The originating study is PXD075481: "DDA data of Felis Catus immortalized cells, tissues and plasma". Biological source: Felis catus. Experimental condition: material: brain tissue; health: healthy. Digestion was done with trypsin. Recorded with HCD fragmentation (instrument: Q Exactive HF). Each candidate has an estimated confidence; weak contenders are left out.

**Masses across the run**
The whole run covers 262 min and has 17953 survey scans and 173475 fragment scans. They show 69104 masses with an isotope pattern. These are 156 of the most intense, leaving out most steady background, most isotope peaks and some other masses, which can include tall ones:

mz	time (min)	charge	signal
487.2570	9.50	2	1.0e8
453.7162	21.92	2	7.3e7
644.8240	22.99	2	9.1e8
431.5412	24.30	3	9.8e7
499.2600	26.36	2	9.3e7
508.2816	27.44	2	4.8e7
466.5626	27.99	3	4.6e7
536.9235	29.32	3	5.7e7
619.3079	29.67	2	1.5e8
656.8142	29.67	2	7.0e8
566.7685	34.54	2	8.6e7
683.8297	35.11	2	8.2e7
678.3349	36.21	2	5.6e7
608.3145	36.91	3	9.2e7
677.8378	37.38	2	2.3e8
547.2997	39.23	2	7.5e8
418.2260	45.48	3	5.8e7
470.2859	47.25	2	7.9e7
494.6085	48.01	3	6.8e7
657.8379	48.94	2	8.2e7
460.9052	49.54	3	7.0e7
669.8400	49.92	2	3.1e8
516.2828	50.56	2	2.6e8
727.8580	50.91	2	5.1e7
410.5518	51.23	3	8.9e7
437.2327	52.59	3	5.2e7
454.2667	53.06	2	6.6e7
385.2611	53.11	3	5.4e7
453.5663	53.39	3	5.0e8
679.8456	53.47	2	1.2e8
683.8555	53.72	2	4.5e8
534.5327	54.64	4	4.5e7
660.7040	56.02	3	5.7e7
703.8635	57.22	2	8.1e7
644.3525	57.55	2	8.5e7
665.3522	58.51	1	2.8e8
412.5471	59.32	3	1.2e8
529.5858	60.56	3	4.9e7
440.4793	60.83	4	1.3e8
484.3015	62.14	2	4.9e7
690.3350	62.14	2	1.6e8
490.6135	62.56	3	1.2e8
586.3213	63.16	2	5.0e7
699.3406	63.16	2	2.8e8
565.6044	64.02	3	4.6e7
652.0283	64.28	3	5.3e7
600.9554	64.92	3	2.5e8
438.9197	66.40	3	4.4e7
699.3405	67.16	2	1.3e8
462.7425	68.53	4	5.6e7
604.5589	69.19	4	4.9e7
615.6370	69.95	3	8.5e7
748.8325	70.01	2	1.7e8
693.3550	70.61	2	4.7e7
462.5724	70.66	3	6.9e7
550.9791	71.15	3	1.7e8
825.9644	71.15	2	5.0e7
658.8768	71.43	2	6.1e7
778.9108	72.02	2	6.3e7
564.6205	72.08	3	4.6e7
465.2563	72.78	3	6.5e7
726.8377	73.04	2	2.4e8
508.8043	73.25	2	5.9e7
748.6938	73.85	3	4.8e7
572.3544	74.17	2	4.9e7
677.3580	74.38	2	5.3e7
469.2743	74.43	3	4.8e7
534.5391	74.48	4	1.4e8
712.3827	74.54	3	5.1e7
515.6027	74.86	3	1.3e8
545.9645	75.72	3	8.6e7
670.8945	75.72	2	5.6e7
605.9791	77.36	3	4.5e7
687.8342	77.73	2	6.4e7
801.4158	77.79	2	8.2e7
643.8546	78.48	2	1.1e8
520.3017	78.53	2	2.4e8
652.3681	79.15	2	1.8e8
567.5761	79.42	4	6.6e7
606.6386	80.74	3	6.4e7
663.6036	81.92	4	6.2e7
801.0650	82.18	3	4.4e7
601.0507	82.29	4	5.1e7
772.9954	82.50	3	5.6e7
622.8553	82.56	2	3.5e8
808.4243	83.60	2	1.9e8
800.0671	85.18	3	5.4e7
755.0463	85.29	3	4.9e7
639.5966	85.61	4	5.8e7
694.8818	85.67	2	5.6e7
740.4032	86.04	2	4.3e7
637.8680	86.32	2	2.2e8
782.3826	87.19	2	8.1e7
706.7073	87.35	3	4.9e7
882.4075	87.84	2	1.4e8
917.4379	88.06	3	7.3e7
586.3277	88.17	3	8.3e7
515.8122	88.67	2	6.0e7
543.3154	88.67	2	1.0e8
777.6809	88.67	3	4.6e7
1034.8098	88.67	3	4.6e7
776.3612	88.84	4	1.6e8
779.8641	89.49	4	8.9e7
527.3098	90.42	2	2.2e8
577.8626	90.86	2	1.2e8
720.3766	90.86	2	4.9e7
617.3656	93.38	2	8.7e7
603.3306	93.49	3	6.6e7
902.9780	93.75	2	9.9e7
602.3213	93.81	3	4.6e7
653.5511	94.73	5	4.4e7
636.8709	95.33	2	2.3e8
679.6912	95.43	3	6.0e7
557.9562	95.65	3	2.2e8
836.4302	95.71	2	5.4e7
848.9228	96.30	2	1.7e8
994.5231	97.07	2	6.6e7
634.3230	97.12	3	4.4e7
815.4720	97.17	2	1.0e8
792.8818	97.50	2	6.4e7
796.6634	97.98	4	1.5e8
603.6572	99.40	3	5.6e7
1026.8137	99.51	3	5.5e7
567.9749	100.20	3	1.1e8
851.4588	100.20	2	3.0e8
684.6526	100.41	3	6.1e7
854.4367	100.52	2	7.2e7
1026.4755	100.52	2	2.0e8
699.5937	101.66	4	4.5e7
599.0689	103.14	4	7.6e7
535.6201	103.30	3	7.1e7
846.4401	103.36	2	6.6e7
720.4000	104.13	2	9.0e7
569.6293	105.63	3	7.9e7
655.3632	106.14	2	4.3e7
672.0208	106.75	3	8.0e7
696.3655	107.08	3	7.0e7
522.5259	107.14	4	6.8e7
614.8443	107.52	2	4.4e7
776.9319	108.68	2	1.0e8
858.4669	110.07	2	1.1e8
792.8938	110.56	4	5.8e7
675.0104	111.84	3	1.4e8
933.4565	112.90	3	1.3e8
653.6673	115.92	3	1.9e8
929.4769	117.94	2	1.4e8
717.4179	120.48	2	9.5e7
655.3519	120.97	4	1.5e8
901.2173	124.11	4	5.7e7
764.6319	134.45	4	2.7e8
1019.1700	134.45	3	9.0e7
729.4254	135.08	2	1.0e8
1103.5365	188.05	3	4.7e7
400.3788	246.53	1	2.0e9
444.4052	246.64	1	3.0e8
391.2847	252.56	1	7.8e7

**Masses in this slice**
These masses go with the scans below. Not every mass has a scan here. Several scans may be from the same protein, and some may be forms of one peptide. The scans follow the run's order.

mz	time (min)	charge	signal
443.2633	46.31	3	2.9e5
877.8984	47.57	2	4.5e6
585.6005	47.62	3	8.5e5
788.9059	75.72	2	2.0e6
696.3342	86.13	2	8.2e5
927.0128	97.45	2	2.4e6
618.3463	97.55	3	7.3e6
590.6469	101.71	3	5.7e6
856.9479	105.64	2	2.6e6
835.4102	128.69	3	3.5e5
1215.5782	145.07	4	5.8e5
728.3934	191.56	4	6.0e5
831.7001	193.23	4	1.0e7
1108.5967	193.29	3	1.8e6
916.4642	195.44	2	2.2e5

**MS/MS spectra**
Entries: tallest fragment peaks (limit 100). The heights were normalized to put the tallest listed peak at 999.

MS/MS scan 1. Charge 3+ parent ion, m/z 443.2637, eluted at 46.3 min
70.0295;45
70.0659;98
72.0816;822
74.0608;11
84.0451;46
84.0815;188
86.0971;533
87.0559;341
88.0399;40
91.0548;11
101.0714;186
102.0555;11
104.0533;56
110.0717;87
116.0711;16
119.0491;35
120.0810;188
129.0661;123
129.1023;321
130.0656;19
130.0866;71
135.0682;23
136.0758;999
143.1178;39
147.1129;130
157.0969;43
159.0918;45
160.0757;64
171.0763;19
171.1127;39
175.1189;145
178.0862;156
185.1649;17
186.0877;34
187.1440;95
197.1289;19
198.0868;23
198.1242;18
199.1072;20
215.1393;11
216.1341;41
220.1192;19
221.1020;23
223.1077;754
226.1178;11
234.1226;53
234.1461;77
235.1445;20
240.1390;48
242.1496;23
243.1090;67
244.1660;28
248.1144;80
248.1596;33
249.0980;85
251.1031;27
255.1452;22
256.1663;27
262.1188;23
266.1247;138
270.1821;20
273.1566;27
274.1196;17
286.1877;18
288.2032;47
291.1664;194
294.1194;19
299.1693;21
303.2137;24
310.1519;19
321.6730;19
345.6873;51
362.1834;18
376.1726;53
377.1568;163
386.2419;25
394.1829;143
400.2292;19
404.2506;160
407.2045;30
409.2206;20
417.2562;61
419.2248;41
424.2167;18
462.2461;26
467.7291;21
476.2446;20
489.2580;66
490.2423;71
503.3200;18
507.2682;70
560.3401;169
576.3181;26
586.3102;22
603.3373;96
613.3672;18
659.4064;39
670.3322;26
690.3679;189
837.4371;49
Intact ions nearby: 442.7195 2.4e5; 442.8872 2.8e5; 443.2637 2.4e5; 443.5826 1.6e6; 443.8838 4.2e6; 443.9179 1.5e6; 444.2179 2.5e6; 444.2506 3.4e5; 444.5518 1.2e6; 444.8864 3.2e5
Peptide candidates: {"KSPVVAAVGIQMK": "medium, 80%"}
Protein: VWFA domain-containing protein (CACNA2D3, A0ABI7ZD89), if the peptide is right
Peak labels: 147.1129 [y1]; 74.0608 [y1++]; 576.3181 [y5]; 216.1341 [b2]; 157.0969 [b3++]; 256.1663 [b5++]; 129.1023 [y1-H2O]; 130.0866 [y1-NH3]; 198.1242 [b2-H2O]; 199.1072 [b2-NH3]; 242.1496 [internal-VAA]; 270.1821 [internal-VVA]; 299.1693 [internal-GIQ]; 70.0659 [immonium P]; 72.0816 [immonium V]; 84.0451 [immonium Q-NH3]; 84.0815 [immonium K-NH3]; 86.0971 [immonium L/I]; 101.0714 [immonium Q]; 104.0533 [immonium M]
Looks chimeric with: QHQLYVGVLGSK (3+, m/z 443.58): 234.1461 [y2]; 266.1247 [b2]; 291.1664 [y3]; 394.1829 [b3]; 404.2506 [y4]; 503.3200 [y5]; 507.2682 [b4]; 560.3401 [y6]; 659.4064 [y7]; 670.3322 [b5]

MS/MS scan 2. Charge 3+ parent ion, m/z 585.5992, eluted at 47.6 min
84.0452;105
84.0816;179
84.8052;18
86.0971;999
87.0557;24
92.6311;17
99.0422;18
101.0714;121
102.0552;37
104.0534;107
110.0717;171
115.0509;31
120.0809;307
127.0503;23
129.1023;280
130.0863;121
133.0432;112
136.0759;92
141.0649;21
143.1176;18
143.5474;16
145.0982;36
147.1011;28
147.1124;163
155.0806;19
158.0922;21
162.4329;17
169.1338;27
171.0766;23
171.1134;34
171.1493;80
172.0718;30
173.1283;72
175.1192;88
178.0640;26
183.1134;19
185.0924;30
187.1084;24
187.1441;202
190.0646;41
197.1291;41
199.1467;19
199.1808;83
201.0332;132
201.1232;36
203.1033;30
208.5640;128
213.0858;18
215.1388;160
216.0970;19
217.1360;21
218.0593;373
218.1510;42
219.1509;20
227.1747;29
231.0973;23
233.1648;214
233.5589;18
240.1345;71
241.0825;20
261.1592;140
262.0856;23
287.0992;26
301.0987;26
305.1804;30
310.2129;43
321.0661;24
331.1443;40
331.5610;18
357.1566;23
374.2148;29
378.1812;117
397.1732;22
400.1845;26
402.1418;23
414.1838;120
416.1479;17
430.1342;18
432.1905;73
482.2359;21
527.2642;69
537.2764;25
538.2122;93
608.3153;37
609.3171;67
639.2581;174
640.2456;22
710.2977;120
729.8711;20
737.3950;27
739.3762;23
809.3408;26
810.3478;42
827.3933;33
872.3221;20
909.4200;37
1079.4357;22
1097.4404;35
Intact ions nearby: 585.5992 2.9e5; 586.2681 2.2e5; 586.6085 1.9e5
Peptide candidates: {"GC[Carbamidomethyl]ITIIGGGDTATC[Carbamidomethyl]C[Carbamidomethyl]AK": "high, 99%"}
Protein: Phosphoglycerate kinase (PGK1, A0ABI7VS79)
Peak labels: 147.1124 [y1]; 218.1510 [y2]; 378.1812 [y3]; 538.2122 [y4]; 639.2581 [y5]; 710.2977 [y6]; 1097.4404 [y11]; 218.0593 [b2]; 331.1443 [b3]; 432.1905 [b4]; 129.1023 [y1-H2O]; 130.0863 [y1-NH3]; 201.1232 [y2-NH3]; 397.1732 [y7-H2O++]; 1079.4357 [y11-H2O]; 414.1838 [b4-H2O]; 527.2642 [b5-H2O]; 190.0646 [a2]; 172.0718 [internal-GGG]; 287.0992 [internal-GGGD]; 84.0816 [immonium K-NH3]; 86.0971 [immonium L/I]; 133.0432 [immonium C(cam)]

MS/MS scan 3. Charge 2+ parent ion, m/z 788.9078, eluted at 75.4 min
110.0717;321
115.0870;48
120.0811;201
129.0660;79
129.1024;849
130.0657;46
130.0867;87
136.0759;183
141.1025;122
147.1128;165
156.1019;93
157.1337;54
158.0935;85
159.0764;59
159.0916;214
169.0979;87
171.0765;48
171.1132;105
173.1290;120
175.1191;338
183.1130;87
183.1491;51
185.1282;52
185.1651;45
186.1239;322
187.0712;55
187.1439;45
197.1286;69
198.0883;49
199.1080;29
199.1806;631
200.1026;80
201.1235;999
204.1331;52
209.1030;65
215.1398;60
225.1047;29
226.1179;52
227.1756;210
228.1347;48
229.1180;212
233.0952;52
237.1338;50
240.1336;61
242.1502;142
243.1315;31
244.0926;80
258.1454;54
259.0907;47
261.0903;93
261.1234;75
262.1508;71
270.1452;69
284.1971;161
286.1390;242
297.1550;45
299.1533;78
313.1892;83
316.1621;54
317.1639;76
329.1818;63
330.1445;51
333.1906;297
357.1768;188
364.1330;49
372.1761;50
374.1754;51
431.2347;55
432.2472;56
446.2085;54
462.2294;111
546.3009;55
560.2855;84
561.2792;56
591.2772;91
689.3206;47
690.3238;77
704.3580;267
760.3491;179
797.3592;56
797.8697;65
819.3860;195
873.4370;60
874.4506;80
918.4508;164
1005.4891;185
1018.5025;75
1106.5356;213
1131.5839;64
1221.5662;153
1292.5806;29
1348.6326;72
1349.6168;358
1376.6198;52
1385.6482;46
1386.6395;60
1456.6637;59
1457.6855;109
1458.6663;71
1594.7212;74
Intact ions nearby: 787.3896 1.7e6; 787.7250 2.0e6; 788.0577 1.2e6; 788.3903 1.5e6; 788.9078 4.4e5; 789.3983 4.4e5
Peptide candidates: {"ILGADTSVDLEETGR via the M+1 peak": "fairly high, 90%"}
Protein: ATP synthase subunit alpha (ATP5F1A, A0ABI7YD11)
Peak labels: 175.1191 [y1]; 333.1906 [y3]; 462.2294 [y4]; 591.2772 [y5]; 704.3580 [y6]; 819.3860 [y7]; 918.4508 [y8]; 1005.4891 [y9]; 1106.5356 [y10]; 1221.5662 [y11]; 1292.5806 [y12]; 1349.6168 [y13]; 227.1756 [b2]; 284.1971 [b3]; 158.0935 [y1-NH3]; 316.1621 [y3-NH3]; 199.1806 [a2]; 242.1502 [internal-LGA]; 244.0926 [internal-GAD]; 357.1768 [internal-LGAD]; 372.1761 [internal-LEE]

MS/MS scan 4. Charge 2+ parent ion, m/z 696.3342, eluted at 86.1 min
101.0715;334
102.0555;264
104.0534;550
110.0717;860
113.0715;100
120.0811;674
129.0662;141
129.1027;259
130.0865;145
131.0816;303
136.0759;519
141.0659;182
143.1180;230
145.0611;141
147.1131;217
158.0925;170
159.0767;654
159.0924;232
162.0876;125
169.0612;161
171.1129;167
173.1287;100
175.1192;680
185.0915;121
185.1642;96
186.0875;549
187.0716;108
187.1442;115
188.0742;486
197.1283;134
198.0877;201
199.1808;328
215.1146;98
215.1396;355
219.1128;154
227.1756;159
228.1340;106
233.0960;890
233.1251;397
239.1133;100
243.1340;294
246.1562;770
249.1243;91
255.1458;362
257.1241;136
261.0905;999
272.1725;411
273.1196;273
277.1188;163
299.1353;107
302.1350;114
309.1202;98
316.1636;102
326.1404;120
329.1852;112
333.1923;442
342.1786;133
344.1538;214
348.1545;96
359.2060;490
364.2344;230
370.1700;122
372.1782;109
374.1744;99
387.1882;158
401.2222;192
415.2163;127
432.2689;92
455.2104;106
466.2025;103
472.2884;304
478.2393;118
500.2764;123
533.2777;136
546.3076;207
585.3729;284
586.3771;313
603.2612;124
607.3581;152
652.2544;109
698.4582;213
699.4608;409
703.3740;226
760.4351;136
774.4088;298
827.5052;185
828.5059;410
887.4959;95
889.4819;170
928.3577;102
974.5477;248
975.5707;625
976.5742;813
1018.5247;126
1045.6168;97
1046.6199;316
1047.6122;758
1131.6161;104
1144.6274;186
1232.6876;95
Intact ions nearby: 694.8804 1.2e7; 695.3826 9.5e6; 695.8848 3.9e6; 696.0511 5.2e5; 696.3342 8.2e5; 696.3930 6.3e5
Peptide candidates: {"MELEETINVWK": "fairly high, 90%"}
Protein: NADH dehydrogenase [ubiquinone] 1 alpha subcomplex subunit 6 (NDUFA6, A0ABI7ZHZ0)
Peak labels: 147.1131 [y1]; 333.1923 [y2]; 432.2689 [y3]; 546.3076 [y4]; 760.4351 [y6]; 889.4819 [y7]; 1018.5247 [y8]; 1131.6161 [y9]; 261.0905 [b2]; 374.1744 [b3]; 129.1027 [y1-H2O]; 130.0865 [y1-NH3]; 316.1636 [y2-NH3]; 233.0960 [a2]; 102.0555 [immonium E]; 104.0534 [immonium M]; 159.0924 [immonium W]
Looks chimeric with: ASGQAFELILSPR (2+, m/z 694.88): 159.0767 [b2]; 175.1192 [y1]; 272.1725 [y2]; 359.2060 [y3]; 472.2884 [y4]; 585.3729 [y5]; 698.4582 [y6]; 827.5052 [y7]

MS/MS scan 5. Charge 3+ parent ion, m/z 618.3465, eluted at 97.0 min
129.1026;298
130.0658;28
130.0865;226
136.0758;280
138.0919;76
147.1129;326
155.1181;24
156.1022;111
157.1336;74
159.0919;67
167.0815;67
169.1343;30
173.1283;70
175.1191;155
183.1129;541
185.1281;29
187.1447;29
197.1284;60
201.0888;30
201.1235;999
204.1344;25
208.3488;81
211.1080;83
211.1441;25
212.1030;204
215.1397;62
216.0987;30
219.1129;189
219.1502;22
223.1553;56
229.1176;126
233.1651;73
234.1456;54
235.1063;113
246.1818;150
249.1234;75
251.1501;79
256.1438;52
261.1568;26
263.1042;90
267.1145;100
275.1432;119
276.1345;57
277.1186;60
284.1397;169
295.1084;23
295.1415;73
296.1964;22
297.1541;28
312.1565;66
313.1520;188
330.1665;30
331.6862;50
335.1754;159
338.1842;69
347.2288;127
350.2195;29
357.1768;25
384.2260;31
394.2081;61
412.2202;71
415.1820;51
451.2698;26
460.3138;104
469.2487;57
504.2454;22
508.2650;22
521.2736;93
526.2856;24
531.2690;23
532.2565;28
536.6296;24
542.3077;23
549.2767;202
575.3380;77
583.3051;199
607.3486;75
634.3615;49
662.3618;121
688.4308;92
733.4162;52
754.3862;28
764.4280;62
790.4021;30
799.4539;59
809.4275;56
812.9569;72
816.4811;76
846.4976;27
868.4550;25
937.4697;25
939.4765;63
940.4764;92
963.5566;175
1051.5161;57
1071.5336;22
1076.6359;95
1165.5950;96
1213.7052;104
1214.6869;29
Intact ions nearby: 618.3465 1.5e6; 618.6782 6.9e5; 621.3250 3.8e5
Peptide candidates: {"EVPNTVHLFQLDITVK": "high, 99%"}
Protein: NADH dehydrogenase [ubiquinone] 1 alpha subcomplex subunit 6 (NDUFA6, A0ABI7ZHZ0)
Peak labels: 147.1129 [y1]; 246.1818 [y2]; 347.2288 [y3]; 460.3138 [y4]; 575.3380 [y5]; 688.4308 [y6]; 816.4811 [y7]; 963.5566 [y8]; 1076.6359 [y9]; 1213.7052 [y10]; 607.3486 [y10++]; 764.4280 [y13++]; 812.9569 [y14++]; 542.3077 [y14+++]; 229.1176 [b2]; 1165.5950 [b10]; 583.3051 [b10++]; 129.1026 [y1-H2O]; 130.0865 [y1-NH3]; 799.4539 [y7-NH3]; 211.1080 [b2-H2O]; 201.1235 [a2]; 295.1415 [internal-PNT-H2O]; 312.1565 [internal-DIT-H2O]; 313.1520 [internal-PNT]; 330.1665 [internal-DIT]; 338.1842 [internal-TVH]; 350.2195 [internal-VHL]; 357.1768 [internal-QLD]; 412.2202 [internal-VPNT]; 451.2698 [internal-TVHL]; 504.2454 [internal-FQLD]; 549.2767 [internal-PNTVH]; 662.3618 [internal-PNTVHL]

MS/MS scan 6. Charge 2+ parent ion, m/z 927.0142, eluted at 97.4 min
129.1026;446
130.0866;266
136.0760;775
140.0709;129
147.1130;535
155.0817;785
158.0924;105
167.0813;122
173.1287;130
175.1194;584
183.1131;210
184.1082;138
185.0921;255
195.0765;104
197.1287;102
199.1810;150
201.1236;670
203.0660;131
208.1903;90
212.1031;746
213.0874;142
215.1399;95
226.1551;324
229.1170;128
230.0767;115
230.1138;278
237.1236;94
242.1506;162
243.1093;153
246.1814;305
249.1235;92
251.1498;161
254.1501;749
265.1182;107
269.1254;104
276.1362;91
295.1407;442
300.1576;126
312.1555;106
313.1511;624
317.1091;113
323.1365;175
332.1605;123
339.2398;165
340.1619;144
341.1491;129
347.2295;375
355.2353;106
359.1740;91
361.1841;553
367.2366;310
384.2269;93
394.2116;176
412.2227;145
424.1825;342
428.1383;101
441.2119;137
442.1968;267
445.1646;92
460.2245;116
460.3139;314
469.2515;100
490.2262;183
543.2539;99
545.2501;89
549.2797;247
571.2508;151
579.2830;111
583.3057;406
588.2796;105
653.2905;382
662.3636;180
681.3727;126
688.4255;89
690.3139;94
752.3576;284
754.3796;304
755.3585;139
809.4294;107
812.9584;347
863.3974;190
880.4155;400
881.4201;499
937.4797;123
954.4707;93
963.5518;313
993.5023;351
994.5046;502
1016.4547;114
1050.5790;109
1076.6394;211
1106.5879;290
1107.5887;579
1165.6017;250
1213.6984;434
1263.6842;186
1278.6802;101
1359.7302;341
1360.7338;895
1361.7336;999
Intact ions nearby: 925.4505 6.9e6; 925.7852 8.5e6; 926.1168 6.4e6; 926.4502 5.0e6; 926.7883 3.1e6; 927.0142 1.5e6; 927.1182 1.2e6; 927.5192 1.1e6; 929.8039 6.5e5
Same neutral mass as scan 5, in a different charge state and at about the same time. Shared peaks include scan 5's y2, y3, y4, y6, y8, y9, y10 and y14++.
Peptide candidates: {"EVPNTVHLFQLDITVK": "high, 99%"}
Protein: NADH dehydrogenase [ubiquinone] 1 alpha subcomplex subunit 6 (NDUFA6, A0ABI7ZHZ0)
Peak labels: 147.1130 [y1]; 246.1814 [y2]; 347.2295 [y3]; 460.3139 [y4]; 688.4255 [y6]; 963.5518 [y8]; 1076.6394 [y9]; 1213.6984 [y10]; 812.9584 [y14++]; 229.1170 [b2]; 1165.6017 [b10]; 583.3057 [b10++]; 1278.6802 [b11]; 129.1026 [y1-H2O]; 130.0866 [y1-NH3]; 201.1236 [a2]

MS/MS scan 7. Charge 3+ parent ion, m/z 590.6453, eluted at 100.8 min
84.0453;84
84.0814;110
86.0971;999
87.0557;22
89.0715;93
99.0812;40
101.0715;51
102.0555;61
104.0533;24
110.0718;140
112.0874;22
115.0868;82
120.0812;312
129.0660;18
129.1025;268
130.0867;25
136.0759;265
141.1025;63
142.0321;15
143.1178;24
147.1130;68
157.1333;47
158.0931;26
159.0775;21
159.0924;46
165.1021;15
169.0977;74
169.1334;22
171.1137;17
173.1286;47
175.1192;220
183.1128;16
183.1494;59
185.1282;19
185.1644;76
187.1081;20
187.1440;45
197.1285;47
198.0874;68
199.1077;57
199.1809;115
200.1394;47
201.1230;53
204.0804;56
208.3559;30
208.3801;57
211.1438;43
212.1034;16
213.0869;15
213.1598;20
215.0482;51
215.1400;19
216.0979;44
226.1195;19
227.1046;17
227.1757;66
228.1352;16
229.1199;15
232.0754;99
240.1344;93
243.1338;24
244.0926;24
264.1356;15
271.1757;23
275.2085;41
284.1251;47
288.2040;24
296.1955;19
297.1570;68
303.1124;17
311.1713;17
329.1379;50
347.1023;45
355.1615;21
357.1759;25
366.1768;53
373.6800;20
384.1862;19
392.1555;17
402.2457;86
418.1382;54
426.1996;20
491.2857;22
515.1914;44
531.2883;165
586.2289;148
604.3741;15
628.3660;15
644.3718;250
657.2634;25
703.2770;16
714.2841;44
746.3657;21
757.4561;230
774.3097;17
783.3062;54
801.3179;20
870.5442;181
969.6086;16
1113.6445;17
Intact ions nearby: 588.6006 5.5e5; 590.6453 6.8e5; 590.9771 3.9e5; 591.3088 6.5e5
Peptide candidates: {"AC[Carbamidomethyl]ADPAAGSVILLENLR": "high, 99%"}
Protein: Phosphoglycerate kinase (PGK1, A0ABI7VS79)
Peak labels: 175.1192 [y1]; 288.2040 [y2]; 402.2457 [y3]; 531.2883 [y4]; 644.3718 [y5]; 757.4561 [y6]; 870.5442 [y7]; 969.6086 [y8]; 628.3660 [y12++]; 232.0754 [b2]; 303.1124 [b3]; 418.1382 [b4]; 515.1914 [b5]; 586.2289 [b6]; 657.2634 [b7]; 714.2841 [b8]; 801.3179 [b9]; 158.0931 [y1-NH3]; 271.1757 [y2-NH3]; 783.3062 [b9-H2O]; 204.0804 [a2]; 101.0715 [internal-AG-CO]; 129.0660 [internal-AG]; 141.1025 [internal-PA-CO]; 169.0977 [internal-PA]; 185.1644 [internal-VI-CO]; 187.1081 [internal-SV]; 198.0874 [internal-AGS-H2O]; 199.1809 [internal-IL-CO]; 200.1394 [internal-NL-CO]; 213.0869 [internal-DP]; 213.1598 [internal-VI]; 215.1400 [internal-LE-CO]; 216.0979 [internal-AGS]; 227.1757 [internal-IL]; 228.1352 [internal-NL]; 240.1344 [internal-PAA]; 243.1338 [internal-LE]; 244.0926 [internal-EN]; 284.1251 [internal-ADP]; 297.1570 [internal-PAAG]; 347.1023 [internal-C[Carbamidomethyl]AD]; 355.1615 [internal-ADPA]; 357.1759 [internal-LEN]; 384.1862 [internal-PAAGS]; 84.0453 [immonium E-H2O]; 86.0971 [immonium L/I]; 87.0557 [immonium N]; 102.0555 [immonium E]; 112.0874 [immonium R-NH3]

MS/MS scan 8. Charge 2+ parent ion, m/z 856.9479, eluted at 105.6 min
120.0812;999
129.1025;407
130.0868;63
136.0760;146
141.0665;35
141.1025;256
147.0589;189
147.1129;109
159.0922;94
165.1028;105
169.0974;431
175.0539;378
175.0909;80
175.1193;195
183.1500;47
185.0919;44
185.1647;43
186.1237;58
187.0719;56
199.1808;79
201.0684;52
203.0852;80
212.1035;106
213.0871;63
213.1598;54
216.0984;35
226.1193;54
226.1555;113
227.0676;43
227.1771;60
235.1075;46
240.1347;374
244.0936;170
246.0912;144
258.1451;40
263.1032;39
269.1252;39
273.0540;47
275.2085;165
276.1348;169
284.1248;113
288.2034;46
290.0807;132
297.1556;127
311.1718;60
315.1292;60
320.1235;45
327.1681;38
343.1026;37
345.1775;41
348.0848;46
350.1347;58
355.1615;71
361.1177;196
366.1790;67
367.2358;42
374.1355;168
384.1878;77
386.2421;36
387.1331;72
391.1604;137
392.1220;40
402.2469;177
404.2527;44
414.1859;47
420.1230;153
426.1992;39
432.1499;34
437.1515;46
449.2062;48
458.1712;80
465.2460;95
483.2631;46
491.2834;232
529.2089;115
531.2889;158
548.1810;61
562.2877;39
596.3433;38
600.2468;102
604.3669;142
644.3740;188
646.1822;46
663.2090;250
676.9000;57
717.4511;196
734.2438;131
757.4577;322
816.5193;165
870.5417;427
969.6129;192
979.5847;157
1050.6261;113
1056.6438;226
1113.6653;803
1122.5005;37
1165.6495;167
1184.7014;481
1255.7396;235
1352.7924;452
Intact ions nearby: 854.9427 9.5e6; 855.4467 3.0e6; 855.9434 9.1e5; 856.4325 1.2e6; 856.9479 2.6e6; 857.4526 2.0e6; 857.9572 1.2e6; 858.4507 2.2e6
Relative to scan 7, this peptide measures about 57.03 Da lighter. The peaks in common include that scan's y1, y2, y3, y4, y5, y6, y7 and y8. Shifted by that mass: scan 7's b6 to 529.2089.
Peptide candidates: {"ACADPAAGSVILLENLR": "high, 99%"}
Protein: Phosphoglycerate kinase (PGK1, A0ABI7VS79)
Peak labels: 175.1193 [y1]; 288.2034 [y2]; 402.2469 [y3]; 531.2889 [y4]; 644.3740 [y5]; 757.4577 [y6]; 870.5417 [y7]; 969.6129 [y8]; 1056.6438 [y9]; 1113.6653 [y10]; 1184.7014 [y11]; 1255.7396 [y12]; 1352.7924 [y13]; 676.9000 [y13++]; 175.0539 [b2]; 246.0912 [b3]; 361.1177 [b4]; 458.1712 [b5]; 529.2089 [b6]; 600.2468 [b7]; 147.0589 [a2]; 216.0984 [internal-AGS]; 240.1347 [internal-PAA]; 284.1248 [internal-ADP]; 290.0807 [internal-CAD]; 297.1556 [internal-PAAG]; 355.1615 [internal-ADPA]; 384.1878 [internal-PAAGS]; 387.1331 [internal-CADP]

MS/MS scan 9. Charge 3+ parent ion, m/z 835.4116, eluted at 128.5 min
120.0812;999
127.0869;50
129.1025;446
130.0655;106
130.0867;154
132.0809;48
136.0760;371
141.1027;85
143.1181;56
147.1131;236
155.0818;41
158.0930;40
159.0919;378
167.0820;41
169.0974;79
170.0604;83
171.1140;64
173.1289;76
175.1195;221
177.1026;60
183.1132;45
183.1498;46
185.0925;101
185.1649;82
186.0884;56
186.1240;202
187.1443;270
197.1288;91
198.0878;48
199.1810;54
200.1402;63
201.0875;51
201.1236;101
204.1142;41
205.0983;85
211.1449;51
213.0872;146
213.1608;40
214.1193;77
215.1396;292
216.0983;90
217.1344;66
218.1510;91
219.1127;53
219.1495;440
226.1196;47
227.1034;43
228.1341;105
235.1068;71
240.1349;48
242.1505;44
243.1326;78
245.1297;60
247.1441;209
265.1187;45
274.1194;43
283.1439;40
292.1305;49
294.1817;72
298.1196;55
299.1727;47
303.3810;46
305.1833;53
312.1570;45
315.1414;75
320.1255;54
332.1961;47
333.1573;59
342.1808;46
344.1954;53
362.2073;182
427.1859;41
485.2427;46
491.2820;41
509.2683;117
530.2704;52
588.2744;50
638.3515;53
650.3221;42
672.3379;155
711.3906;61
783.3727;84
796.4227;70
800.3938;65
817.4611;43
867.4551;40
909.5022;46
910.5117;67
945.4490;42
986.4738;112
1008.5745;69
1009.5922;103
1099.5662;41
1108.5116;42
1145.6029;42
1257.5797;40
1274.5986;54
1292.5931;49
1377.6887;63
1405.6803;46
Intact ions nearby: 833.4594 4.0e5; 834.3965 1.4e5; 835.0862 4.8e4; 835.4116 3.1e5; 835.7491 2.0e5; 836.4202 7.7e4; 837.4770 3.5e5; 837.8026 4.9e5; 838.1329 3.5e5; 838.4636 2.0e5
Peptide candidates: {"VFVDNFDRDPSLIWQYFGSAK": "high, 99%"}
Protein: VWFA domain-containing protein (CACNA2D3, A0ABI7ZD89)
Peak labels: 147.1131 [y1]; 218.1510 [y2]; 305.1833 [y3]; 362.2073 [y4]; 509.2683 [y5]; 672.3379 [y6]; 800.3938 [y7]; 986.4738 [y8]; 1099.5662 [y9]; 247.1441 [b2]; 1108.5116 [b9]; 1292.5931 [b11]; 1405.6803 [b12]; 129.1025 [y1-H2O]; 130.0867 [y1-NH3]; 200.1402 [y2-H2O]; 201.1236 [y2-NH3]; 344.1954 [y4-H2O]; 783.3727 [y7-NH3]; 1274.5986 [b11-H2O]; 219.1495 [a2]; 1377.6887 [a12]; 167.0820 [internal-PS-H2O]; 177.1026 [internal-FG-CO]; 185.0925 [internal-PS]; 198.0878 [internal-GSA-H2O]; 205.0983 [internal-FG]; 213.0872 [internal-DP]; 216.0983 [internal-GSA]; 292.1305 [internal-QY]; 120.0812 [immonium F]; 136.0760 [immonium Y]; 159.0919 [immonium W]

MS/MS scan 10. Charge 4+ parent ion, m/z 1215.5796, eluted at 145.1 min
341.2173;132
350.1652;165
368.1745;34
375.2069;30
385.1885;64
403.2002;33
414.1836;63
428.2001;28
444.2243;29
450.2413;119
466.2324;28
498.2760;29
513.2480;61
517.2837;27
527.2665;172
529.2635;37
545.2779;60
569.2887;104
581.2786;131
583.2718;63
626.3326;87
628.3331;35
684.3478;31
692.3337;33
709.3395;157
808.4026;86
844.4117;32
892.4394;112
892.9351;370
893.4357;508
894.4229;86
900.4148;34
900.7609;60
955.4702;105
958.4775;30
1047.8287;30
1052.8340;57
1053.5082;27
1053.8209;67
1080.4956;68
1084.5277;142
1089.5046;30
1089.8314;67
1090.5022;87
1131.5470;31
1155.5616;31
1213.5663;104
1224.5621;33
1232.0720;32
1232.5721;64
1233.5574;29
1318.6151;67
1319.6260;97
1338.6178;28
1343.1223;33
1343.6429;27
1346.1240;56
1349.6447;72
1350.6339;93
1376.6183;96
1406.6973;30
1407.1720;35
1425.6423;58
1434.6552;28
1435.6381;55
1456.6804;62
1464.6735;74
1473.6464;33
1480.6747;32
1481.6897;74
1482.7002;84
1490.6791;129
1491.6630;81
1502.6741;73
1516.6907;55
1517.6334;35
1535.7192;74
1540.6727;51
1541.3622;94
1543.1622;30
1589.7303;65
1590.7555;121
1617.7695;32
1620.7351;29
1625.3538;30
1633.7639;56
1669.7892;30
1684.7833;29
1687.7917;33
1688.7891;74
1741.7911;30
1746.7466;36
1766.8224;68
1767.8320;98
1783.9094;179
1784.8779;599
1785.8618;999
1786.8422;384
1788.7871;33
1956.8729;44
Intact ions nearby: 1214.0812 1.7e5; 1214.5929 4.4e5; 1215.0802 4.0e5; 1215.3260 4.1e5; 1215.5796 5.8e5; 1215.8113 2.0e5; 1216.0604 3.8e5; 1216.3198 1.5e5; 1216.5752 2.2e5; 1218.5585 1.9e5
Peptide candidates: no reliable match

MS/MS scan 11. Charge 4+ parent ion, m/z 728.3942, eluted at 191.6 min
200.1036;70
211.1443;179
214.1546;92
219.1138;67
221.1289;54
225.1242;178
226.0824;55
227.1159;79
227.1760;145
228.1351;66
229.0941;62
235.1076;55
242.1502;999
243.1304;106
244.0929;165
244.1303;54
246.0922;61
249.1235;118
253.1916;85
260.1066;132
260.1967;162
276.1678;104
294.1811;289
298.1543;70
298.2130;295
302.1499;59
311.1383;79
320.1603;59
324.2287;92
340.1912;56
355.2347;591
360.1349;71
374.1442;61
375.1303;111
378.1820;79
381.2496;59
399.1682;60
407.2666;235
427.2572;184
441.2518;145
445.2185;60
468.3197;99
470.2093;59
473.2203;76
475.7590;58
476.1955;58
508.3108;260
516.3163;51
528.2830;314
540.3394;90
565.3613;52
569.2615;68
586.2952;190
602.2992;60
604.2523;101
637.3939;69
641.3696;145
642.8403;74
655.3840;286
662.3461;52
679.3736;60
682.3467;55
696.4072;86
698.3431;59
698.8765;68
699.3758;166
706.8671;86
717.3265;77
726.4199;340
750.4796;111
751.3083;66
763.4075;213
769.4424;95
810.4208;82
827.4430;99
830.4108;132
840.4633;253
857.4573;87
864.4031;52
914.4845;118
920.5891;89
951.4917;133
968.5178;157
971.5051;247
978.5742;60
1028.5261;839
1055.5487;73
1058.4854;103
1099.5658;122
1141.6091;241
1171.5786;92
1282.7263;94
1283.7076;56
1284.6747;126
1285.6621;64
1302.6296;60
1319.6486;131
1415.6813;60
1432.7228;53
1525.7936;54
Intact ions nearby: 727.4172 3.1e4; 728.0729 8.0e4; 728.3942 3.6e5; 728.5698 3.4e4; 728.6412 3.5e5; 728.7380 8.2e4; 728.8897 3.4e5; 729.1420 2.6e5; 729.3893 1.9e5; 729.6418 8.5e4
Peptide candidates: {"IQLINNMLDKVNEMIIGGGMAFTFLK": "high, 99%"}
Protein: Phosphoglycerate kinase (PGK1, A0ABI7VS79)
Peak labels: 260.1967 [y2]; 407.2666 [y3]; 508.3108 [y4]; 655.3840 [y5]; 726.4199 [y6]; 857.4573 [y7]; 914.4845 [y8]; 971.5051 [y9]; 1028.5261 [y10]; 1141.6091 [y11]; 242.1502 [b2]; 355.2347 [b3]; 468.3197 [b4]; 696.4072 [b6]; 827.4430 [b7]; 1055.5487 [b9]; 1282.7263 [b11]; 698.8765 [b12++]; 1525.7936 [b13]; 763.4075 [b13++]; 1099.5658 [y20-NH3++]; 225.1242 [b2-NH3]; 679.3736 [b6-NH3]; 810.4208 [b7-NH3]; 214.1546 [a2]; 219.1138 [internal-AF]; 221.1289 [internal-FT-CO]; 226.0824 [internal-NE-H2O]; 227.1760 [internal-LI]; 228.1351 [internal-IN]; 229.0941 [internal-NN]; 244.0929 [internal-NE]; 244.1303 [internal-DK]; 246.0922 [internal-NM]; 249.1235 [internal-FT]; 260.1066 [internal-GMA]; 302.1499 [internal-AFT-H2O]; 320.1603 [internal-AFT]; 360.1349 [internal-NNM]; 473.2203 [internal-INNM]

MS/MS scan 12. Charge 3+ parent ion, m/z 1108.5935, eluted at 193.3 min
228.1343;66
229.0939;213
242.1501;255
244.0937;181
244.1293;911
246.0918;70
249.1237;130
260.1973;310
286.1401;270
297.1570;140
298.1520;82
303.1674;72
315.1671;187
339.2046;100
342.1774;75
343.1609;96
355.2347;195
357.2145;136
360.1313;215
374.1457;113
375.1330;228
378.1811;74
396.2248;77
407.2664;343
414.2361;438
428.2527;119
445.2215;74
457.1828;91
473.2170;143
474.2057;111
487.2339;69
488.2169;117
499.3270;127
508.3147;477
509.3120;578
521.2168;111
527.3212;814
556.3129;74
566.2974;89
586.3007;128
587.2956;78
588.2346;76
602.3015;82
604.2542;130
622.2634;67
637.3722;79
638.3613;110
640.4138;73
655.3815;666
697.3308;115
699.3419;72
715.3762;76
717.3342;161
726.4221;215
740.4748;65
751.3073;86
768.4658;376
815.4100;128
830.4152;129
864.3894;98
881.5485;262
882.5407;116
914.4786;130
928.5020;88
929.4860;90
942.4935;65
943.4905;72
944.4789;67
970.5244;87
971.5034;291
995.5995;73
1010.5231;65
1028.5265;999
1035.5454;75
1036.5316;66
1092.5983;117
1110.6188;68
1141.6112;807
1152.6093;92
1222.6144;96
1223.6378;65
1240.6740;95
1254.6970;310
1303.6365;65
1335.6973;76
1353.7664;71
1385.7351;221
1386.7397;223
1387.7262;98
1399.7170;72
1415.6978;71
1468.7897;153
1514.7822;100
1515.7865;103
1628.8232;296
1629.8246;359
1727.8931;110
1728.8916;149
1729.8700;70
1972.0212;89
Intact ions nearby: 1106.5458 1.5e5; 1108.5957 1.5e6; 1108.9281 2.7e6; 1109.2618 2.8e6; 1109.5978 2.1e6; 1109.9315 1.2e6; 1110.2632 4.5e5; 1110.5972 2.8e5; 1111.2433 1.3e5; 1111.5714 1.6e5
Relative to scan 11, the neutral mass is about 413.21 Da heavier. Shared peaks include scan 11's y2, y3, y4, y6, y8, y9, y10 and y11. Moved by the same mass: scan 11's b4 to 881.5485 (b8 here), b7 to 1240.6740 (b11 here), b9 to 1468.7897 (b13 here).
Peptide candidates: {"VADKIQLINNMLDKVNEMIIGGGMAFTFLK": "high, 99%"}
Protein: Phosphoglycerate kinase (PGK1, A0ABI7VS79)
Peak labels: 260.1973 [y2]; 407.2664 [y3]; 508.3147 [y4]; 726.4221 [y6]; 914.4786 [y8]; 971.5034 [y9]; 1028.5265 [y10]; 1141.6112 [y11]; 1254.6970 [y12]; 1385.7351 [y13]; 1514.7822 [y14]; 1628.8232 [y15]; 1727.8931 [y16]; 928.5020 [y17++]; 286.1401 [b3]; 414.2361 [b4]; 527.3212 [b5]; 655.3815 [b6]; 768.4658 [b7]; 881.5485 [b8]; 995.5995 [b9]; 1240.6740 [b11]; 1353.7664 [b12]; 1468.7897 [b13]; 1035.5454 [b18++]; 1010.5231 [y10-H2O]; 396.2248 [b4-H2O]; 509.3120 [b5-H2O]; 637.3722 [b6-H2O]; 1092.5983 [b10-NH3]; 1223.6378 [b11-NH3]; 1399.7170 [b26-H2O++]; 499.3270 [a5]; 228.1343 [internal-IN]; 229.0939 [internal-NN]; 242.1501 [internal-IQ]; 244.0937 [internal-NE]; 244.1293 [internal-DK]; 246.0918 [internal-NM]; 249.1237 [internal-FT]; 315.1671 [internal-ADK]; 342.1774 [internal-INN]; 343.1609 [internal-VNE]; 355.2347 [internal-IQL]; 357.2145 [internal-DKI]; 375.1330 [internal-NEM]; 428.2527 [internal-ADKI]; 473.2170 [internal-INNM]; 474.2057 [internal-NMLD]; 488.2169 [internal-NEMI]; 1386.7397 [y13 isotope]; 1515.7865 [y14 isotope]; 1629.8246 [y15 isotope]; 1728.8916 [y16 isotope]

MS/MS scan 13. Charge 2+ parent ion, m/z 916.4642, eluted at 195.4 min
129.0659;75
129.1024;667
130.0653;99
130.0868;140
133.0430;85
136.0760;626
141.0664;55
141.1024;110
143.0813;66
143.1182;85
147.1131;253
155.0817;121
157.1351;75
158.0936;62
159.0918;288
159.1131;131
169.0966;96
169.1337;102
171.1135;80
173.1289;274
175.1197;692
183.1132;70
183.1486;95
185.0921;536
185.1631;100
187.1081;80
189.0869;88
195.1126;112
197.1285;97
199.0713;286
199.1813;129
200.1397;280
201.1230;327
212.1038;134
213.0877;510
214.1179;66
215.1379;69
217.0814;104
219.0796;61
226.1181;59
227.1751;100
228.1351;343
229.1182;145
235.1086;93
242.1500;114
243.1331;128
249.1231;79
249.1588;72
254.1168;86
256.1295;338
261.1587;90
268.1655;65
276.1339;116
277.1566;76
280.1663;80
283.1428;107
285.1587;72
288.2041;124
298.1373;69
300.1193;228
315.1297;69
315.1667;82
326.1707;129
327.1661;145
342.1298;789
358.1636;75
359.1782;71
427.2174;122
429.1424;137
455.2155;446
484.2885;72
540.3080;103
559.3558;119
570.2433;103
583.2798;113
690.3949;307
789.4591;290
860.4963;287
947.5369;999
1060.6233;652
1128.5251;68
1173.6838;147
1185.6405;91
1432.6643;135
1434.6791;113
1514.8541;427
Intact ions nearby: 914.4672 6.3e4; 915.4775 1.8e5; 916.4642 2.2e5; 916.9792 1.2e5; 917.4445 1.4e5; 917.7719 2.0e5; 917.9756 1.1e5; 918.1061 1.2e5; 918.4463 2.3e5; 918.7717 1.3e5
Peptide candidates: {"DTTPDELLSAVMTAVLR": "fairly high, 90%"}
Protein: acetyl-CoA C-acetyltransferase (ACAA1, A0ABI7WP29)
Peak labels: 175.1197 [y1]; 288.2041 [y2]; 559.3558 [y5]; 690.3949 [y6]; 789.4591 [y7]; 860.4963 [y8]; 947.5369 [y9]; 1060.6233 [y10]; 1173.6838 [y11]; 1514.8541 [y14]; 217.0814 [b2]; 158.0936 [y1-NH3]; 199.0713 [b2-H2O]; 300.1193 [b3-H2O]; 189.0869 [a2]; 342.1298 [internal-PDE]; 358.1636 [internal-DEL]; 455.2155 [internal-PDEL]

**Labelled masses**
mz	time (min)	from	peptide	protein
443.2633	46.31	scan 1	KSPVVAAVGIQMK (uncertain)	CACNA2D3, if the peptide is right
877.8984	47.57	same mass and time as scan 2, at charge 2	GC[Carbamidomethyl]ITIIGGGDTATC[Carbamidomethyl]C[Carbamidomethyl]AK	PGK1
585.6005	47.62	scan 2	GC[Carbamidomethyl]ITIIGGGDTATC[Carbamidomethyl]C[Carbamidomethyl]AK	PGK1
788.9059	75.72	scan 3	ILGADTSVDLEETGR via the M+1 peak	ATP5F1A
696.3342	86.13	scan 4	MELEETINVWK	NDUFA6
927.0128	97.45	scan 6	EVPNTVHLFQLDITVK	NDUFA6
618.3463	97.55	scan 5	EVPNTVHLFQLDITVK	NDUFA6
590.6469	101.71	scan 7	AC[Carbamidomethyl]ADPAAGSVILLENLR	PGK1
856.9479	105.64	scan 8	ACADPAAGSVILLENLR	PGK1
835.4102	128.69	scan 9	VFVDNFDRDPSLIWQYFGSAK	CACNA2D3
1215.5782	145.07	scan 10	unlabelled	-
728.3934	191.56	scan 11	IQLINNMLDKVNEMIIGGGMAFTFLK	PGK1
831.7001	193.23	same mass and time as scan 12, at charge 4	VADKIQLINNMLDKVNEMIIGGGMAFTFLK	PGK1
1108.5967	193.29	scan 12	VADKIQLINNMLDKVNEMIIGGGMAFTFLK	PGK1
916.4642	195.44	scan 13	DTTPDELLSAVMTAVLR	ACAA1

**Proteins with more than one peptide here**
- Scans 2, 7, 8, 11 and 12: 4 peptides of Phosphoglycerate kinase (PGK1, A0ABI7VS79). These scans cover residues 107-123, 217-246 and 366-382 of its 417 residues.
- Scans 4, 5 and 6: 2 peptides of NADH dehydrogenase [ubiquinone] 1 alpha subcomplex subunit 6 (NDUFA6, A0ABI7ZHZ0). These scans cover residues 42-57 and 88-98 of its 128 residues.